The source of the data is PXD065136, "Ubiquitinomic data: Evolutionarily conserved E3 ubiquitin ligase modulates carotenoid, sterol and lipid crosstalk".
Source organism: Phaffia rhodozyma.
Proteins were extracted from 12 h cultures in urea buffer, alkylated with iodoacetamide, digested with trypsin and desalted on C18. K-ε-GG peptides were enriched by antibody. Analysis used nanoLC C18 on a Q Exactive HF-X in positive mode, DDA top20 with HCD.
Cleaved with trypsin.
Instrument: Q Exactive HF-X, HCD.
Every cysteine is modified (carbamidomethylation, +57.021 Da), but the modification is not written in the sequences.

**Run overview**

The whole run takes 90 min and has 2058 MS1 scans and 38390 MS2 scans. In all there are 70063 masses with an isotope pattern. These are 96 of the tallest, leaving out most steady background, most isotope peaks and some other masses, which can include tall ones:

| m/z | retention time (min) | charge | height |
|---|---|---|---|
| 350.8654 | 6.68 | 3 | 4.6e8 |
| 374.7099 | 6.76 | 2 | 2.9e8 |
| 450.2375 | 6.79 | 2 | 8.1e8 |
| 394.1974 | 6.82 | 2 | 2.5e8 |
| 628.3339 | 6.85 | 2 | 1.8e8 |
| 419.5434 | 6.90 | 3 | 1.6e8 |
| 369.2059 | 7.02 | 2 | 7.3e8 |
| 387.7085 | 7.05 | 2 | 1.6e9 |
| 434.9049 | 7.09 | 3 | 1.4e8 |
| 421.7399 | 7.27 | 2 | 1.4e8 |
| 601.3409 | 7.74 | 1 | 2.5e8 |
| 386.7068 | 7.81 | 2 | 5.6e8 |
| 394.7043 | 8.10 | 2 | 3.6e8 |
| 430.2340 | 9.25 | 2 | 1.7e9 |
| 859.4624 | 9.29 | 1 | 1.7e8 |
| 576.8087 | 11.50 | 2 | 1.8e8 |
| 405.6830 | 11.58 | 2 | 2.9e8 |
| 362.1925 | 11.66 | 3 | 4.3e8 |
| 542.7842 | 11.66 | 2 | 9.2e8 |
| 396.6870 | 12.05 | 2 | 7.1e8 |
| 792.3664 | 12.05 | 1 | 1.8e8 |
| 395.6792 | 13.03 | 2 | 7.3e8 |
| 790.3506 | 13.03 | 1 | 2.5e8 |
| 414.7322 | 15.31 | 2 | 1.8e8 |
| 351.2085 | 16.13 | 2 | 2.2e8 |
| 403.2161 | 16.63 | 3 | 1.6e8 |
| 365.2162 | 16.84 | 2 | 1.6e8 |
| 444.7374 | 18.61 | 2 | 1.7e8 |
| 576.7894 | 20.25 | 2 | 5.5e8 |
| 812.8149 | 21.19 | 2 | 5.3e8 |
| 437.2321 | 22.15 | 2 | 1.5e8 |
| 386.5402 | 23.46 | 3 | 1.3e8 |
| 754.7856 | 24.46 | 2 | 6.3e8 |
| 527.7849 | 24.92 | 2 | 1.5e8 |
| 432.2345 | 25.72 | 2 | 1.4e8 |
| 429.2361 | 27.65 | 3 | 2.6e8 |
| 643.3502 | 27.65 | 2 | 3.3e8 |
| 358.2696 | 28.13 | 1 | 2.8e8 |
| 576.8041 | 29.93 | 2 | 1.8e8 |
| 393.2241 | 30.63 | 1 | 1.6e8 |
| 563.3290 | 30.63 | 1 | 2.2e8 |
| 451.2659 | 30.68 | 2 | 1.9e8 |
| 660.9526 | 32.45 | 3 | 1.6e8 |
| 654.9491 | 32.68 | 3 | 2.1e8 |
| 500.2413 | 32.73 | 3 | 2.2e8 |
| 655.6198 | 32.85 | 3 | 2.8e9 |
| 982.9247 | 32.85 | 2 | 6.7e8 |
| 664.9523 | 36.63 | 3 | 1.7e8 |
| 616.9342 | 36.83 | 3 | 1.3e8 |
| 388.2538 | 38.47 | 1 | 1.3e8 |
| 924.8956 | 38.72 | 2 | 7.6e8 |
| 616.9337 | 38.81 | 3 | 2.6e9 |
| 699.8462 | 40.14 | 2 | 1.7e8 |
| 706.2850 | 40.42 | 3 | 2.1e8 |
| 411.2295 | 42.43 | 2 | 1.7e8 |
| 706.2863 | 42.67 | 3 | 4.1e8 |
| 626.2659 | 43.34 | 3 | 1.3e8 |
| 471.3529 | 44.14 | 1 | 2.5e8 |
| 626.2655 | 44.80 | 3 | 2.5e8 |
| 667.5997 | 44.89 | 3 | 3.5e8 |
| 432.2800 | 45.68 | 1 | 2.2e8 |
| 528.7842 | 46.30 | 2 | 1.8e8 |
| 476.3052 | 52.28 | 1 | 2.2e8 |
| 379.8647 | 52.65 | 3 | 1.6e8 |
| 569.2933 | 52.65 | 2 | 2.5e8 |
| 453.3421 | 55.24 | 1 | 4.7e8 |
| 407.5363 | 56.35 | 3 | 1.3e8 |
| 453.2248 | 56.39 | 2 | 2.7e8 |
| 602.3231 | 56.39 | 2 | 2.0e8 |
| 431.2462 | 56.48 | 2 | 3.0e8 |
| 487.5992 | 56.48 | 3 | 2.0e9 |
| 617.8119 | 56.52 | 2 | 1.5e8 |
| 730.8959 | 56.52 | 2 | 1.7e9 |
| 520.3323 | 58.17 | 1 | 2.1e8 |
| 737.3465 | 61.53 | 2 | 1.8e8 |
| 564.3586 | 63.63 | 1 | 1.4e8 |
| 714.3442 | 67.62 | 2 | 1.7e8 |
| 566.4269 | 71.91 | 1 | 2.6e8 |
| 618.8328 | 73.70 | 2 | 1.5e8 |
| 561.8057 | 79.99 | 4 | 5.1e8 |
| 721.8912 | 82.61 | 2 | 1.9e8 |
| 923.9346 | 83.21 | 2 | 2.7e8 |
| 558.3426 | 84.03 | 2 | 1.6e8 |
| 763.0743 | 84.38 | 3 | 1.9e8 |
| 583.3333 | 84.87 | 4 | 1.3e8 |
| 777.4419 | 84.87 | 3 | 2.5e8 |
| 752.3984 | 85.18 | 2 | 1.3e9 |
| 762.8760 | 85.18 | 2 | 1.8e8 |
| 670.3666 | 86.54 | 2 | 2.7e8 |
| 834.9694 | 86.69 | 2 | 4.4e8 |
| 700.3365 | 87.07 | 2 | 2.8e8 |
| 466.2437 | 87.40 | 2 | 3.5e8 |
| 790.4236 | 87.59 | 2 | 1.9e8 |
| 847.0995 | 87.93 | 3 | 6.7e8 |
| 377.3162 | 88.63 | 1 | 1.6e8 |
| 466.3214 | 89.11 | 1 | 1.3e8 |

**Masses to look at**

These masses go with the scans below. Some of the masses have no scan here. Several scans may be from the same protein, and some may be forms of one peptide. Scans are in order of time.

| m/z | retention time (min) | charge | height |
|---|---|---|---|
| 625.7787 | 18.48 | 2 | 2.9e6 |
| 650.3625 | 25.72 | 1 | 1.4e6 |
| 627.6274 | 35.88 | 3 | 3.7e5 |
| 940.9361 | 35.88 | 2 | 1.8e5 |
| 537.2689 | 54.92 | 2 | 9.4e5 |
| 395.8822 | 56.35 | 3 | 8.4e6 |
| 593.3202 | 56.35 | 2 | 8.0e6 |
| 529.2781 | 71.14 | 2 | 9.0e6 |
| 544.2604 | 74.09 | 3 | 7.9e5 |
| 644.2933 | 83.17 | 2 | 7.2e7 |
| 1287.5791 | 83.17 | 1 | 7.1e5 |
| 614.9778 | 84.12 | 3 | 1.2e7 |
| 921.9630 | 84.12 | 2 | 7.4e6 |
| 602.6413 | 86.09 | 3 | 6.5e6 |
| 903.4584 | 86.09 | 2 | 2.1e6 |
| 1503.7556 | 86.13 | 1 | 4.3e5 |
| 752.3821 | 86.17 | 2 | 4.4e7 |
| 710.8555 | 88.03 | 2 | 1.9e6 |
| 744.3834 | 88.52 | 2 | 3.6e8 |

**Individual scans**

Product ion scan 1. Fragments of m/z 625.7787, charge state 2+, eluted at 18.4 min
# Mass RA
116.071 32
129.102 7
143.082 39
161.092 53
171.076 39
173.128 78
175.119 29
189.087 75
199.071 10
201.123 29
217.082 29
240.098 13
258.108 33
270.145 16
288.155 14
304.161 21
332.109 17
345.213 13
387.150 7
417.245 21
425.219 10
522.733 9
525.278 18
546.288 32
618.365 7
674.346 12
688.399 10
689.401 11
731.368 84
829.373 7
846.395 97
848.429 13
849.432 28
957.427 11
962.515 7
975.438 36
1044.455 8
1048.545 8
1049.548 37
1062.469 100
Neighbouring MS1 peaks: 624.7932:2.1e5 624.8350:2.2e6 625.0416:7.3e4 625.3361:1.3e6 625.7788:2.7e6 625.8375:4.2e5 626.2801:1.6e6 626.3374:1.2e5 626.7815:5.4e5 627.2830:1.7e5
Assignments: 175.119 -> y1+ +R | 304.161 -> y2+ +E | 417.245 -> y3+ +L | 546.288 -> y4+ +E | 674.346 -> y5+ +Q | 731.368 -> y6+ +G | 846.395 -> y7+ +D | 975.438 -> y8+ +E | 1062.469 -> y9+ +S | 189.087 -> b2+ +ST | 829.373 -> y7-NH3+ | 957.427 -> y8-H2O+ | 1044.455 -> y9-H2O+ | 522.733 -> y9-H2O++ | 171.076 -> b2-H2O+ | 258.108 -> b3-H2O+ | 387.150 -> b4-H2O+ | 161.092 -> a2+ | 199.071 -> int. SE-H2O | 217.082 -> int. SE | 332.109 -> int. SED
Rank 1: STSEDGQELER
Estimated confidence: confident
Lower-ranked matches: none
Protein: Elongation factor 2 (A0A0F7SHF5, Phaffia rhodozyma)

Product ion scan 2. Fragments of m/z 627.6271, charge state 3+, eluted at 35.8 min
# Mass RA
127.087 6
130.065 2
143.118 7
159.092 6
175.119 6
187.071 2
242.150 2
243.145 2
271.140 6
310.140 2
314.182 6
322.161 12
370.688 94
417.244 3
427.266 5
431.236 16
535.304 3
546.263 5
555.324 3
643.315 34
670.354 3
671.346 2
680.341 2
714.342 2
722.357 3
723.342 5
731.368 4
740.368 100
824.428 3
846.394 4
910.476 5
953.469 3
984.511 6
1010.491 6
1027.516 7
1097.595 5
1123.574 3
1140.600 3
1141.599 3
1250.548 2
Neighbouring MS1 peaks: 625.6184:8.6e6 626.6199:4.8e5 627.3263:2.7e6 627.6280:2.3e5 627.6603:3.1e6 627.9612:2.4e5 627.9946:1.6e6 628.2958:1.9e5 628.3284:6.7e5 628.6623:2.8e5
Compared with scan 1, this peptide measures about 630.32 Da heavier. Recurring here: scan 1's y1+, y3+, y6+ and y7+.
Assignments: 175.119 -> y1+ +R | 417.244 -> y3+ +LE | 731.368 -> y6+ +GQE | 846.394 -> y7+ +D | 1250.548 -> y11+ | 714.342 -> y6-NH3+ | 159.092 -> imm W
Rank 1: WTTK(+114.04)STSEDGQELER
Estimated confidence: probable
Lower-ranked matches: none
Protein: Elongation factor 2 (A0A0F7SHF5, Phaffia rhodozyma)

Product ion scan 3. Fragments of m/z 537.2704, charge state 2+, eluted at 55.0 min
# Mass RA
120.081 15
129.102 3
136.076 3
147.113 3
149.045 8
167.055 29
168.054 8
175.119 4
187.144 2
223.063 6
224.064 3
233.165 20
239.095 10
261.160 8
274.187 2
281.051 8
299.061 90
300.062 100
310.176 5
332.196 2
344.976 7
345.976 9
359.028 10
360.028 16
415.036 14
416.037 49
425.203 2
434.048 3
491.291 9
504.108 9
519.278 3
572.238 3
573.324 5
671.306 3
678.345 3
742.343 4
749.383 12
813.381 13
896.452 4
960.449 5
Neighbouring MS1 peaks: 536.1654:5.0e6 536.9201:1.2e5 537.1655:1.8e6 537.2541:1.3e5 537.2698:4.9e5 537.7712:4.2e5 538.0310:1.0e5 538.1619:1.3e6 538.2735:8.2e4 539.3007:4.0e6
Assignments: 147.113 -> y1+ +K | 310.176 -> y2+ +Y | 425.203 -> y3+ +D | 572.238 -> y4+ +M(+15.99) | 671.306 -> y5+ +V | 742.343 -> y6+ +A | 813.381 -> y7+ +A | 960.449 -> y8+ +F | 261.160 -> b2+ +IF | 332.196 -> b3+ +A | 129.102 -> y1-H2O+ | 678.345 -> y6-CH4SO+ | 749.383 -> y7-CH4SO+ | 896.452 -> y8-CH4SO+ | 233.165 -> a2+ | 120.081 -> imm F | 136.076 -> imm Y
Rank 1: IFAAVM(+15.99)DYK
Estimated confidence: confident
Lower-ranked matches: none
Protein: Elongation factor 2 (A0A0F7SHF5, Phaffia rhodozyma)

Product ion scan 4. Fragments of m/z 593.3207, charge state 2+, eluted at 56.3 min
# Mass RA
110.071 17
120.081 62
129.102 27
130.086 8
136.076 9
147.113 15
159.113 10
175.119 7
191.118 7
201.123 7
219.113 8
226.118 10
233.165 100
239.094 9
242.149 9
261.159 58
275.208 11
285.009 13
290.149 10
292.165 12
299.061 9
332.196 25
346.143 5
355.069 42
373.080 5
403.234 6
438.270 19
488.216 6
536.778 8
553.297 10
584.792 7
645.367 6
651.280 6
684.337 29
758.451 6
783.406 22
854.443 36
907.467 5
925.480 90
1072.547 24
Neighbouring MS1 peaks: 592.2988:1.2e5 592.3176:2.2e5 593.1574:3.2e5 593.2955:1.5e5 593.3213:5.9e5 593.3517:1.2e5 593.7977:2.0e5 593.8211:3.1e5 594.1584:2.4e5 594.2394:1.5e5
Relative to scan 3, the neutral mass is about 112.10 Da heavier. Recurring here: scan 3's b2+, b3+ and y1+. Shifted by that mass: that scan's y4+ to 684.337 (y5+ here), y5+ to 783.406 (y6+ here), y6+ to 854.443 (y7+ here), y7+ to 925.480 (y8+ here), y8+ to 1072.547 (y9+ here).
Assignments: 147.113 -> y1+ +K | 275.208 -> y2+ +K | 438.270 -> y3+ +Y | 553.297 -> y4+ +D | 684.337 -> y5+ +M | 783.406 -> y6+ +V | 854.443 -> y7+ +A | 925.480 -> y8+ +A | 1072.547 -> y9+ +F | 536.778 -> y9++ | 261.159 -> b2+ +IF | 332.196 -> b3+ +A | 403.234 -> b4+ +A | 129.102 -> y1-H2O+ | 130.086 -> y1-NH3+ | 907.467 -> y8-H2O+ | 233.165 -> a2+ | 191.118 -> int. FA-CO | 219.113 -> int. FA | 242.149 -> int. AAV | 290.149 -> int. FAA | 292.165 -> int. YK | 346.143 -> int. VMD | 120.081 -> imm F | 136.076 -> imm Y
Rank 1: IFAAVMDYKK
Estimated confidence: confident
Lower-ranked matches: none
Protein: Elongation factor 2 (A0A0F7SHF5, Phaffia rhodozyma)

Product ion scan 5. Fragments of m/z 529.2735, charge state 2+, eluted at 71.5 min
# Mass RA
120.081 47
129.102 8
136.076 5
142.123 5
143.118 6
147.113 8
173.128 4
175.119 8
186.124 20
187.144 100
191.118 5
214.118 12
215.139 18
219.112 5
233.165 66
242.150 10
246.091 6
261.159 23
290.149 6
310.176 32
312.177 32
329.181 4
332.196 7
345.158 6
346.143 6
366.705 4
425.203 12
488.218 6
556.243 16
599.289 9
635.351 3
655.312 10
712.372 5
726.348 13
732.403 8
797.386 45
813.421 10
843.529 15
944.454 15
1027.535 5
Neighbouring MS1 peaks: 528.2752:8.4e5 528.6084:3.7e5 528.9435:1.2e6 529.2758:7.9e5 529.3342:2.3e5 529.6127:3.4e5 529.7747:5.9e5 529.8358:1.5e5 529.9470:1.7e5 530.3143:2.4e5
Relative to scan 3, this peptide measures about 15.99 Da lighter. Shared peaks include scan 3's b2+, b3+, y1+, y2+ and y3+. Moved by the same mass: that scan's y4+ to 556.243, y5+ to 655.312, y6+ to 726.348, y7+ to 797.386, y8+ to 944.454.
Assignments: 147.113 -> y1+ +K | 310.176 -> y2+ +Y | 425.203 -> y3+ +D | 556.243 -> y4+ +M | 655.312 -> y5+ +V | 726.348 -> y6+ +A | 797.386 -> y7+ +A | 944.454 -> y8+ +F | 261.159 -> b2+ +IF | 332.196 -> b3+ +A | 129.102 -> y1-H2O+ | 233.165 -> a2+ | 191.118 -> int. FA-CO | 219.112 -> int. FA | 242.150 -> int. AAV | 290.149 -> int. FAA | 346.143 -> int. VMD | 120.081 -> imm F | 136.076 -> imm Y
Rank 1: IFAAVMDYK
Estimated confidence: confident
Lower-ranked matches: none
Protein: Elongation factor 2 (A0A0F7SHF5, Phaffia rhodozyma)
Apparently also in the isolation window: TINVMNVTLTADHR, 3+, precursor 528.94. Ions: 175.119 -> y1+ | 215.139 -> b2+ | 312.177 -> y2+ | 329.181 -> b3+ | 599.289 -> y5+ | 712.372 -> y6+ | 813.421 -> y7+

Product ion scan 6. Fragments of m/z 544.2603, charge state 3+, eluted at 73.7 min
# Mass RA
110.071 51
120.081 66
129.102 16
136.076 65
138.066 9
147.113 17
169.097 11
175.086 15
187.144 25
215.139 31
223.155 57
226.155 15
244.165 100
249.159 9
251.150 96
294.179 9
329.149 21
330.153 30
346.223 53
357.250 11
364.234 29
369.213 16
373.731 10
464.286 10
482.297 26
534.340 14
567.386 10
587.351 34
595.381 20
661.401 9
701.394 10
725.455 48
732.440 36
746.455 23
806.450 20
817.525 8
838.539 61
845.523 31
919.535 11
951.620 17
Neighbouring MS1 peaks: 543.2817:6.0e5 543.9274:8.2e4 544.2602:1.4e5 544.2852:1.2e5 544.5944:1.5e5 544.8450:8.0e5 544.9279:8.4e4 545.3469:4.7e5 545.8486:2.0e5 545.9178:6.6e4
Assignments: 147.113 -> y1+ +K | 587.351 -> y4+ +PK(+114.04)T | 294.179 -> y4++ | 701.394 -> y5+ +N | 129.102 -> y1-H2O+ | 120.081 -> imm F | 136.076 -> imm Y
Rank 1: FWGDNYFNPK(+114.04)TK
Estimated confidence: probable
Lower-ranked matches: none
Protein: Elongation factor 2 (A0A0F7SHF5, Phaffia rhodozyma)
Apparently also in the isolation window: HLLPSLALPK, 2+, precursor 544.85. Ions: 244.165 -> y2+ | 251.150 -> b2+ | 357.250 -> y3+ | 364.234 -> b3+ | 661.401 -> b6+ | 725.455 -> y7+ | 732.440 -> b7+ | 838.539 -> y8+ | 845.523 -> b8+ | 951.620 -> y9+

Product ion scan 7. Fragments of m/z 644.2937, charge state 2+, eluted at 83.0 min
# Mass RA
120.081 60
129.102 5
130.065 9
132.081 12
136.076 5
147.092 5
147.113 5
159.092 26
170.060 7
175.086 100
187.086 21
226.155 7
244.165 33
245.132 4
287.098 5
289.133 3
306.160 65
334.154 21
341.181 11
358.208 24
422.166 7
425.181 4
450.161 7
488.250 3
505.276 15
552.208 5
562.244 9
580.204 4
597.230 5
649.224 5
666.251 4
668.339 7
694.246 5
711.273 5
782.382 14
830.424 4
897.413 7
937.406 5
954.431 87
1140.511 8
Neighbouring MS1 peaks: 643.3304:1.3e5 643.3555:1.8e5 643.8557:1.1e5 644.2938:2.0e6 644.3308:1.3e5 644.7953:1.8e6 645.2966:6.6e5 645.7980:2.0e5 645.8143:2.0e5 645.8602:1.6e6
Compared with scan 6, the neutral mass is about 343.19 Da lighter. The peaks in common include scan 6's y1+. Moved by the same mass: scan 6's y4+ to 244.165 (y2+ here), y5+ to 358.208 (y3+ here).
Assignments: 147.113 -> y1+ +K | 244.165 -> y2+ +P | 358.208 -> y3+ +N | 505.276 -> y4+ +F | 668.339 -> y5+ +Y | 782.382 -> y6+ +N | 897.413 -> y7+ +D | 954.431 -> y8+ +G | 1140.511 -> y9+ +W | 334.154 -> b2+ +FW | 129.102 -> y1-H2O+ | 226.155 -> y2-H2O+ | 341.181 -> y3-NH3+ | 488.250 -> y4-NH3+ | 937.406 -> y8-NH3+ | 562.244 -> y9-NH3++ | 306.160 -> a2+ | 287.098 -> int. GDN | 425.181 -> int. NYF | 450.161 -> int. GDNY | 120.081 -> imm F | 136.076 -> imm Y | 159.092 -> imm W
Rank 1: FWGDNYFNPK
Estimated confidence: confident
Lower-ranked matches: none
Protein: Elongation factor 2 (A0A0F7SHF5, Phaffia rhodozyma)

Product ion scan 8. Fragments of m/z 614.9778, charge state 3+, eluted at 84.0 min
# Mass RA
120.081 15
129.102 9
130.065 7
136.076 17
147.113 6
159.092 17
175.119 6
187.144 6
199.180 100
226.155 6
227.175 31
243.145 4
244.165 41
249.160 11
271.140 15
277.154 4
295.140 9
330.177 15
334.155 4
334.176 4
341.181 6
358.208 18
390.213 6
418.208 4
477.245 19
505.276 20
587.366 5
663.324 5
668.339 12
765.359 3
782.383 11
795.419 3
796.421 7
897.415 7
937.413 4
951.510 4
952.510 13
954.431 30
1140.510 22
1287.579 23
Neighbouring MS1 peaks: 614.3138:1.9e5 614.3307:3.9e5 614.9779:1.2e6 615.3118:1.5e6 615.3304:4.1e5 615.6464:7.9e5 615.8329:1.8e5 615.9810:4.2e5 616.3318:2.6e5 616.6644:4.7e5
Compared with scan 7, the neutral mass is about 555.34 Da heavier. Recurring here: that scan's y2+, y3+, y4+, y5+, y6+, y7+, y8+ and y9+.
Assignments: 147.113 -> y1+ +K | 244.165 -> y2+ +P | 358.208 -> y3+ +N | 505.276 -> y4+ +F | 668.339 -> y5+ +Y | 782.383 -> y6+ +N | 897.415 -> y7+ +D | 954.431 -> y8+ +G | 1140.510 -> y9+ +W | 1287.579 -> y10+ +F | 765.359 -> y11++ +K(+114.04) | 227.175 -> b2+ +LL | 129.102 -> y1-H2O+ | 226.155 -> y2-H2O+ | 341.181 -> y3-NH3+ | 937.413 -> y8-NH3+ | 199.180 -> a2+ | 330.177 -> int. SK(+114.04) | 334.155 -> int. FW | 390.213 -> int. K(+114.04)F | 477.245 -> int. SK(+114.04)F | 663.324 -> int. SK(+114.04)FW | 120.081 -> imm F | 136.076 -> imm Y | 159.092 -> imm W
Rank 1: LLSK(+114.04)FWGDNYFNPK
Estimated confidence: confident
Lower-ranked matches: none
Protein: Elongation factor 2 (A0A0F7SHF5, Phaffia rhodozyma)

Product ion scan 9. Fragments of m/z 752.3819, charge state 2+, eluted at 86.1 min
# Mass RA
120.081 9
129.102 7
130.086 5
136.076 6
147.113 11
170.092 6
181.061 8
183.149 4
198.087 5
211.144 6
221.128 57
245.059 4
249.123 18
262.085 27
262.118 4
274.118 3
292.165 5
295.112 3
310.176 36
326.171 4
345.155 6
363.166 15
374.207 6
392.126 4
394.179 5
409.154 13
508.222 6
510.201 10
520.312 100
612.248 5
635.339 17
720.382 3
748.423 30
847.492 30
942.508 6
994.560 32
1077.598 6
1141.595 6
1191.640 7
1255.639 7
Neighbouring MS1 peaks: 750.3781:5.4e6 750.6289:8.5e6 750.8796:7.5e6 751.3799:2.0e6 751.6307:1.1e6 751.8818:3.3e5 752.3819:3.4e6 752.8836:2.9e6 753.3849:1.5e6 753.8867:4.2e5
Assignments: 147.113 -> y1+ +K | 310.176 -> y2+ +Y | 520.312 -> y4+ +PI | 635.339 -> y5+ +D | 748.423 -> y6+ +L | 847.492 -> y7+ +V | 994.560 -> y8+ +F | 1141.595 -> y9+ +M(+15.99) | 1255.639 -> y10+ +N | 249.123 -> b2+ +TF | 363.166 -> b3+ +N | 510.201 -> b4+ +M(+15.99) | 129.102 -> y1-H2O+ | 130.086 -> y1-NH3+ | 292.165 -> y2-H2O+ | 1077.598 -> y9-CH4SO+ | 1191.640 -> y10-CH4SO+ | 345.155 -> b3-H2O+ | 221.128 -> a2+ | 720.382 -> prec-CH4SO++ | 183.149 -> int. PI-CO | 211.144 -> int. PI | 262.085 -> int. NM(+15.99) | 262.118 -> int. FN | 295.112 -> int. M(+15.99)F | 326.171 -> int. LDP | 374.207 -> int. PIY | 394.179 -> int. M(+15.99)FV | 409.154 -> int. FNM(+15.99) | 508.222 -> int. NM(+15.99)FV | 120.081 -> imm F | 136.076 -> imm Y
Rank 1: TFNM(+15.99)FVLDPIYK
Estimated confidence: confident
Lower-ranked matches: none
Protein: Elongation factor 2 (A0A0F7SHF5, Phaffia rhodozyma)

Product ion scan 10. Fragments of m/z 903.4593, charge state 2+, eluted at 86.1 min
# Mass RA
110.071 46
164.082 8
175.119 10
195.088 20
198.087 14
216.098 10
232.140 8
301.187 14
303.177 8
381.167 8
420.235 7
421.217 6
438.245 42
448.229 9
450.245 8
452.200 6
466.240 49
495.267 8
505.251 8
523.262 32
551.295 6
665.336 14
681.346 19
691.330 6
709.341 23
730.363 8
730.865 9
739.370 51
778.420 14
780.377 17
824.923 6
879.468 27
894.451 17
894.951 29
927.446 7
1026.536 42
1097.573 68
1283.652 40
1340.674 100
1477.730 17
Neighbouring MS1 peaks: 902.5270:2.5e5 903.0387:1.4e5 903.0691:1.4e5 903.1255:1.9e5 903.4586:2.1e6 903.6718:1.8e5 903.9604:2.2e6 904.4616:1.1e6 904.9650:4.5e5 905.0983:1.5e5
Assignments: 175.119 -> y1+ +R | 232.140 -> y2+ +G | 303.177 -> y3+ +A | 450.245 -> y4+ +F | 551.295 -> y5+ +T | 665.336 -> y6+ +N | 778.420 -> y7+ +L | 879.468 -> y8+ +T | 1026.536 -> y9+ +F | 1097.573 -> y10+ +A | 1283.652 -> y11+ +W | 1340.674 -> y12+ +G | 1477.730 -> y13+ +H | 739.370 -> y13++ | 216.098 -> b3+ +ASG | 466.240 -> b5+ +LH | 523.262 -> b6+ +G | 709.341 -> b7+ +W | 780.377 -> b8+ +A | 927.446 -> b9+ +F | 730.363 -> y13-H2O++ | 198.087 -> b3-H2O+ | 448.229 -> b5-H2O+ | 505.251 -> b6-H2O+ | 691.330 -> b7-H2O+ | 438.245 -> a5+ | 495.267 -> a6+ | 681.346 -> a7+ | 894.451 -> prec-H2O++ | 894.951 -> prec-NH3++ | 195.088 -> int. HG | 381.167 -> int. HGW | 452.200 -> int. HGWA | 110.071 -> imm H | 730.865 -> y13-H2O++ isotope
Rank 1: ASGLHGWAFTLNTFAGR
Estimated confidence: confident
Lower-ranked matches: none
Protein: Elongation factor 2 (A0A0F7SHF5, Phaffia rhodozyma)

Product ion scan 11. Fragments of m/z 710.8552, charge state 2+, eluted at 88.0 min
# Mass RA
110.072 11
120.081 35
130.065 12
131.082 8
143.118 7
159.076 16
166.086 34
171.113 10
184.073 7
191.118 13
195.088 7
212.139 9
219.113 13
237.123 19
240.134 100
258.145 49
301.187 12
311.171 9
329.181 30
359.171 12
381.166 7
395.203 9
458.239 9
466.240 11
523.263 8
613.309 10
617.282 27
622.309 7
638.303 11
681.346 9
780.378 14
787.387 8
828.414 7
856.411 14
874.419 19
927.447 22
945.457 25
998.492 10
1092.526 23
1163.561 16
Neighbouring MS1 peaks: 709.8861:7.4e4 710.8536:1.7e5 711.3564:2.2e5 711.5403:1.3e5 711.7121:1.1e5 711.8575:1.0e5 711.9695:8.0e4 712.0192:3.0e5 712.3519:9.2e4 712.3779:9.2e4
Assignments: 166.086 -> y1+ +F | 237.123 -> y2+ +A | 617.282 -> y5+ +HGW | 787.387 -> y7+ +GL | 874.419 -> y8+ +S | 945.457 -> y9+ +A | 1092.526 -> y10+ +F | 1163.561 -> y11+ +A | 159.076 -> b2+ +GT | 258.145 -> b3+ +V | 329.181 -> b4+ +A | 219.113 -> y2-H2O+ | 856.411 -> y8-H2O+ | 927.447 -> y9-H2O+ | 240.134 -> b3-H2O+ | 311.171 -> b4-H2O+ | 458.239 -> b5-H2O+ | 131.082 -> a2+ | 301.187 -> a4+ | 143.118 -> int. VA-CO | 171.113 -> int. VA | 195.088 -> int. HG | 381.166 -> int. HGW | 395.203 -> int. SGLH | 110.072 -> imm H | 120.081 -> imm F
Rank 1: GTVAFASGLHGWAF
Estimated confidence: confident
Lower-ranked matches: none
Protein: Elongation factor 2 (A0A0F7SHF5, Phaffia rhodozyma)

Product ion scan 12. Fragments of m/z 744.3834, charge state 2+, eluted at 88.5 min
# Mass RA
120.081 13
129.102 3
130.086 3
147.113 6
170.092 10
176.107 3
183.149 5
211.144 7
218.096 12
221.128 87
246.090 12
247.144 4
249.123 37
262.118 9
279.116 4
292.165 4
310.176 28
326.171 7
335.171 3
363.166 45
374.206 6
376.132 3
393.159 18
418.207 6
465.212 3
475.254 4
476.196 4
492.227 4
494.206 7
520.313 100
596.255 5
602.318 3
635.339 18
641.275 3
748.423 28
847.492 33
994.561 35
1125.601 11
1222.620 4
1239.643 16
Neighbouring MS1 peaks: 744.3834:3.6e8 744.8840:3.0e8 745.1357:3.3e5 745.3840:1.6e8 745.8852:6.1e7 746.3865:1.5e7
Compared with scan 9, this peptide measures about 16.00 Da lighter. The peaks in common include that scan's b3+, y1+, y2+, y4+, y5+, y6+, y7+ and y8+. Moved by the same mass: scan 9's b4+ to 494.206, y9+ to 1125.601, y10+ to 1239.643.
Assignments: 147.113 -> y1+ +K | 310.176 -> y2+ +Y | 520.313 -> y4+ +PI | 635.339 -> y5+ +D | 748.423 -> y6+ +L | 847.492 -> y7+ +V | 994.561 -> y8+ +F | 1125.601 -> y9+ +M | 1239.643 -> y10+ +N | 249.123 -> b2+ +TF | 363.166 -> b3+ +N | 494.206 -> b4+ +M | 641.275 -> b5+ +F | 129.102 -> y1-H2O+ | 130.086 -> y1-NH3+ | 292.165 -> y2-H2O+ | 1222.620 -> y10-NH3+ | 476.196 -> b4-H2O+ | 221.128 -> a2+ | 335.171 -> a3+ | 183.149 -> int. PI-CO | 211.144 -> int. PI | 218.096 -> int. NM-CO | 246.090 -> int. NM | 247.144 -> int. FV | 262.118 -> int. FN | 279.116 -> int. MF | 326.171 -> int. LDP | 374.206 -> int. PIY | 393.159 -> int. FNM | 475.254 -> int. FVLD | 492.227 -> int. NMFV | 120.081 -> imm F
Rank 1: TFNMFVLDPIYK
Estimated confidence: confident
Lower-ranked matches: none
Protein: Elongation factor 2 (A0A0F7SHF5, Phaffia rhodozyma)

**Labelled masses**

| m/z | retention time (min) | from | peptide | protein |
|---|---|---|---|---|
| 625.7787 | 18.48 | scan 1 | STSEDGQELER | Elongation factor 2 (A0A0F7SHF5) |
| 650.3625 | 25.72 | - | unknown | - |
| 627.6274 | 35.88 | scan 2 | WTTK(+114.04)STSEDGQELER | Elongation factor 2 (A0A0F7SHF5) |
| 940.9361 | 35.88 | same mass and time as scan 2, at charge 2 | WTTK(+114.04)STSEDGQELER | Elongation factor 2 (A0A0F7SHF5) |
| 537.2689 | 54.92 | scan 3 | IFAAVM(+15.99)DYK | Elongation factor 2 (A0A0F7SHF5) |
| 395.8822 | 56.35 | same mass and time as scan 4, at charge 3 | IFAAVMDYKK | Elongation factor 2 (A0A0F7SHF5) |
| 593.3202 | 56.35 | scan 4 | IFAAVMDYKK | Elongation factor 2 (A0A0F7SHF5) |
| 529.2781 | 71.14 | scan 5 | IFAAVMDYK | Elongation factor 2 (A0A0F7SHF5) |
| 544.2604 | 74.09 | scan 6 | FWGDNYFNPK(+114.04)TK | Elongation factor 2 (A0A0F7SHF5) |
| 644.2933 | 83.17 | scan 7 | FWGDNYFNPK | Elongation factor 2 (A0A0F7SHF5) |
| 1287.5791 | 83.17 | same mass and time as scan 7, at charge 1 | FWGDNYFNPK | Elongation factor 2 (A0A0F7SHF5) |
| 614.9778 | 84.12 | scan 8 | LLSK(+114.04)FWGDNYFNPK | Elongation factor 2 (A0A0F7SHF5) |
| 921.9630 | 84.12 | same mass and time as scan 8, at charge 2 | LLSK(+114.04)FWGDNYFNPK | Elongation factor 2 (A0A0F7SHF5) |
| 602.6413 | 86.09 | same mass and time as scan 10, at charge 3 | ASGLHGWAFTLNTFAGR | Elongation factor 2 (A0A0F7SHF5) |
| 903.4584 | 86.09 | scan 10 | ASGLHGWAFTLNTFAGR | Elongation factor 2 (A0A0F7SHF5) |
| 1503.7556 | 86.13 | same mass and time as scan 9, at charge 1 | TFNM(+15.99)FVLDPIYK | Elongation factor 2 (A0A0F7SHF5) |
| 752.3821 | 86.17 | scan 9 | TFNM(+15.99)FVLDPIYK | Elongation factor 2 (A0A0F7SHF5) |
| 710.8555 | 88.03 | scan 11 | GTVAFASGLHGWAF | Elongation factor 2 (A0A0F7SHF5) |
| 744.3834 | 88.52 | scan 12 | TFNMFVLDPIYK | Elongation factor 2 (A0A0F7SHF5) |

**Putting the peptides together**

- Scans 1, 2, 3, 4, 5, 6, 7, 8, 9, 10, 11 and 12: 10 peptides of Elongation factor 2 (A0A0F7SHF5, Phaffia rhodozyma). These scans cover residues 199-220, 232-247 and 249-285 of its 834 residues.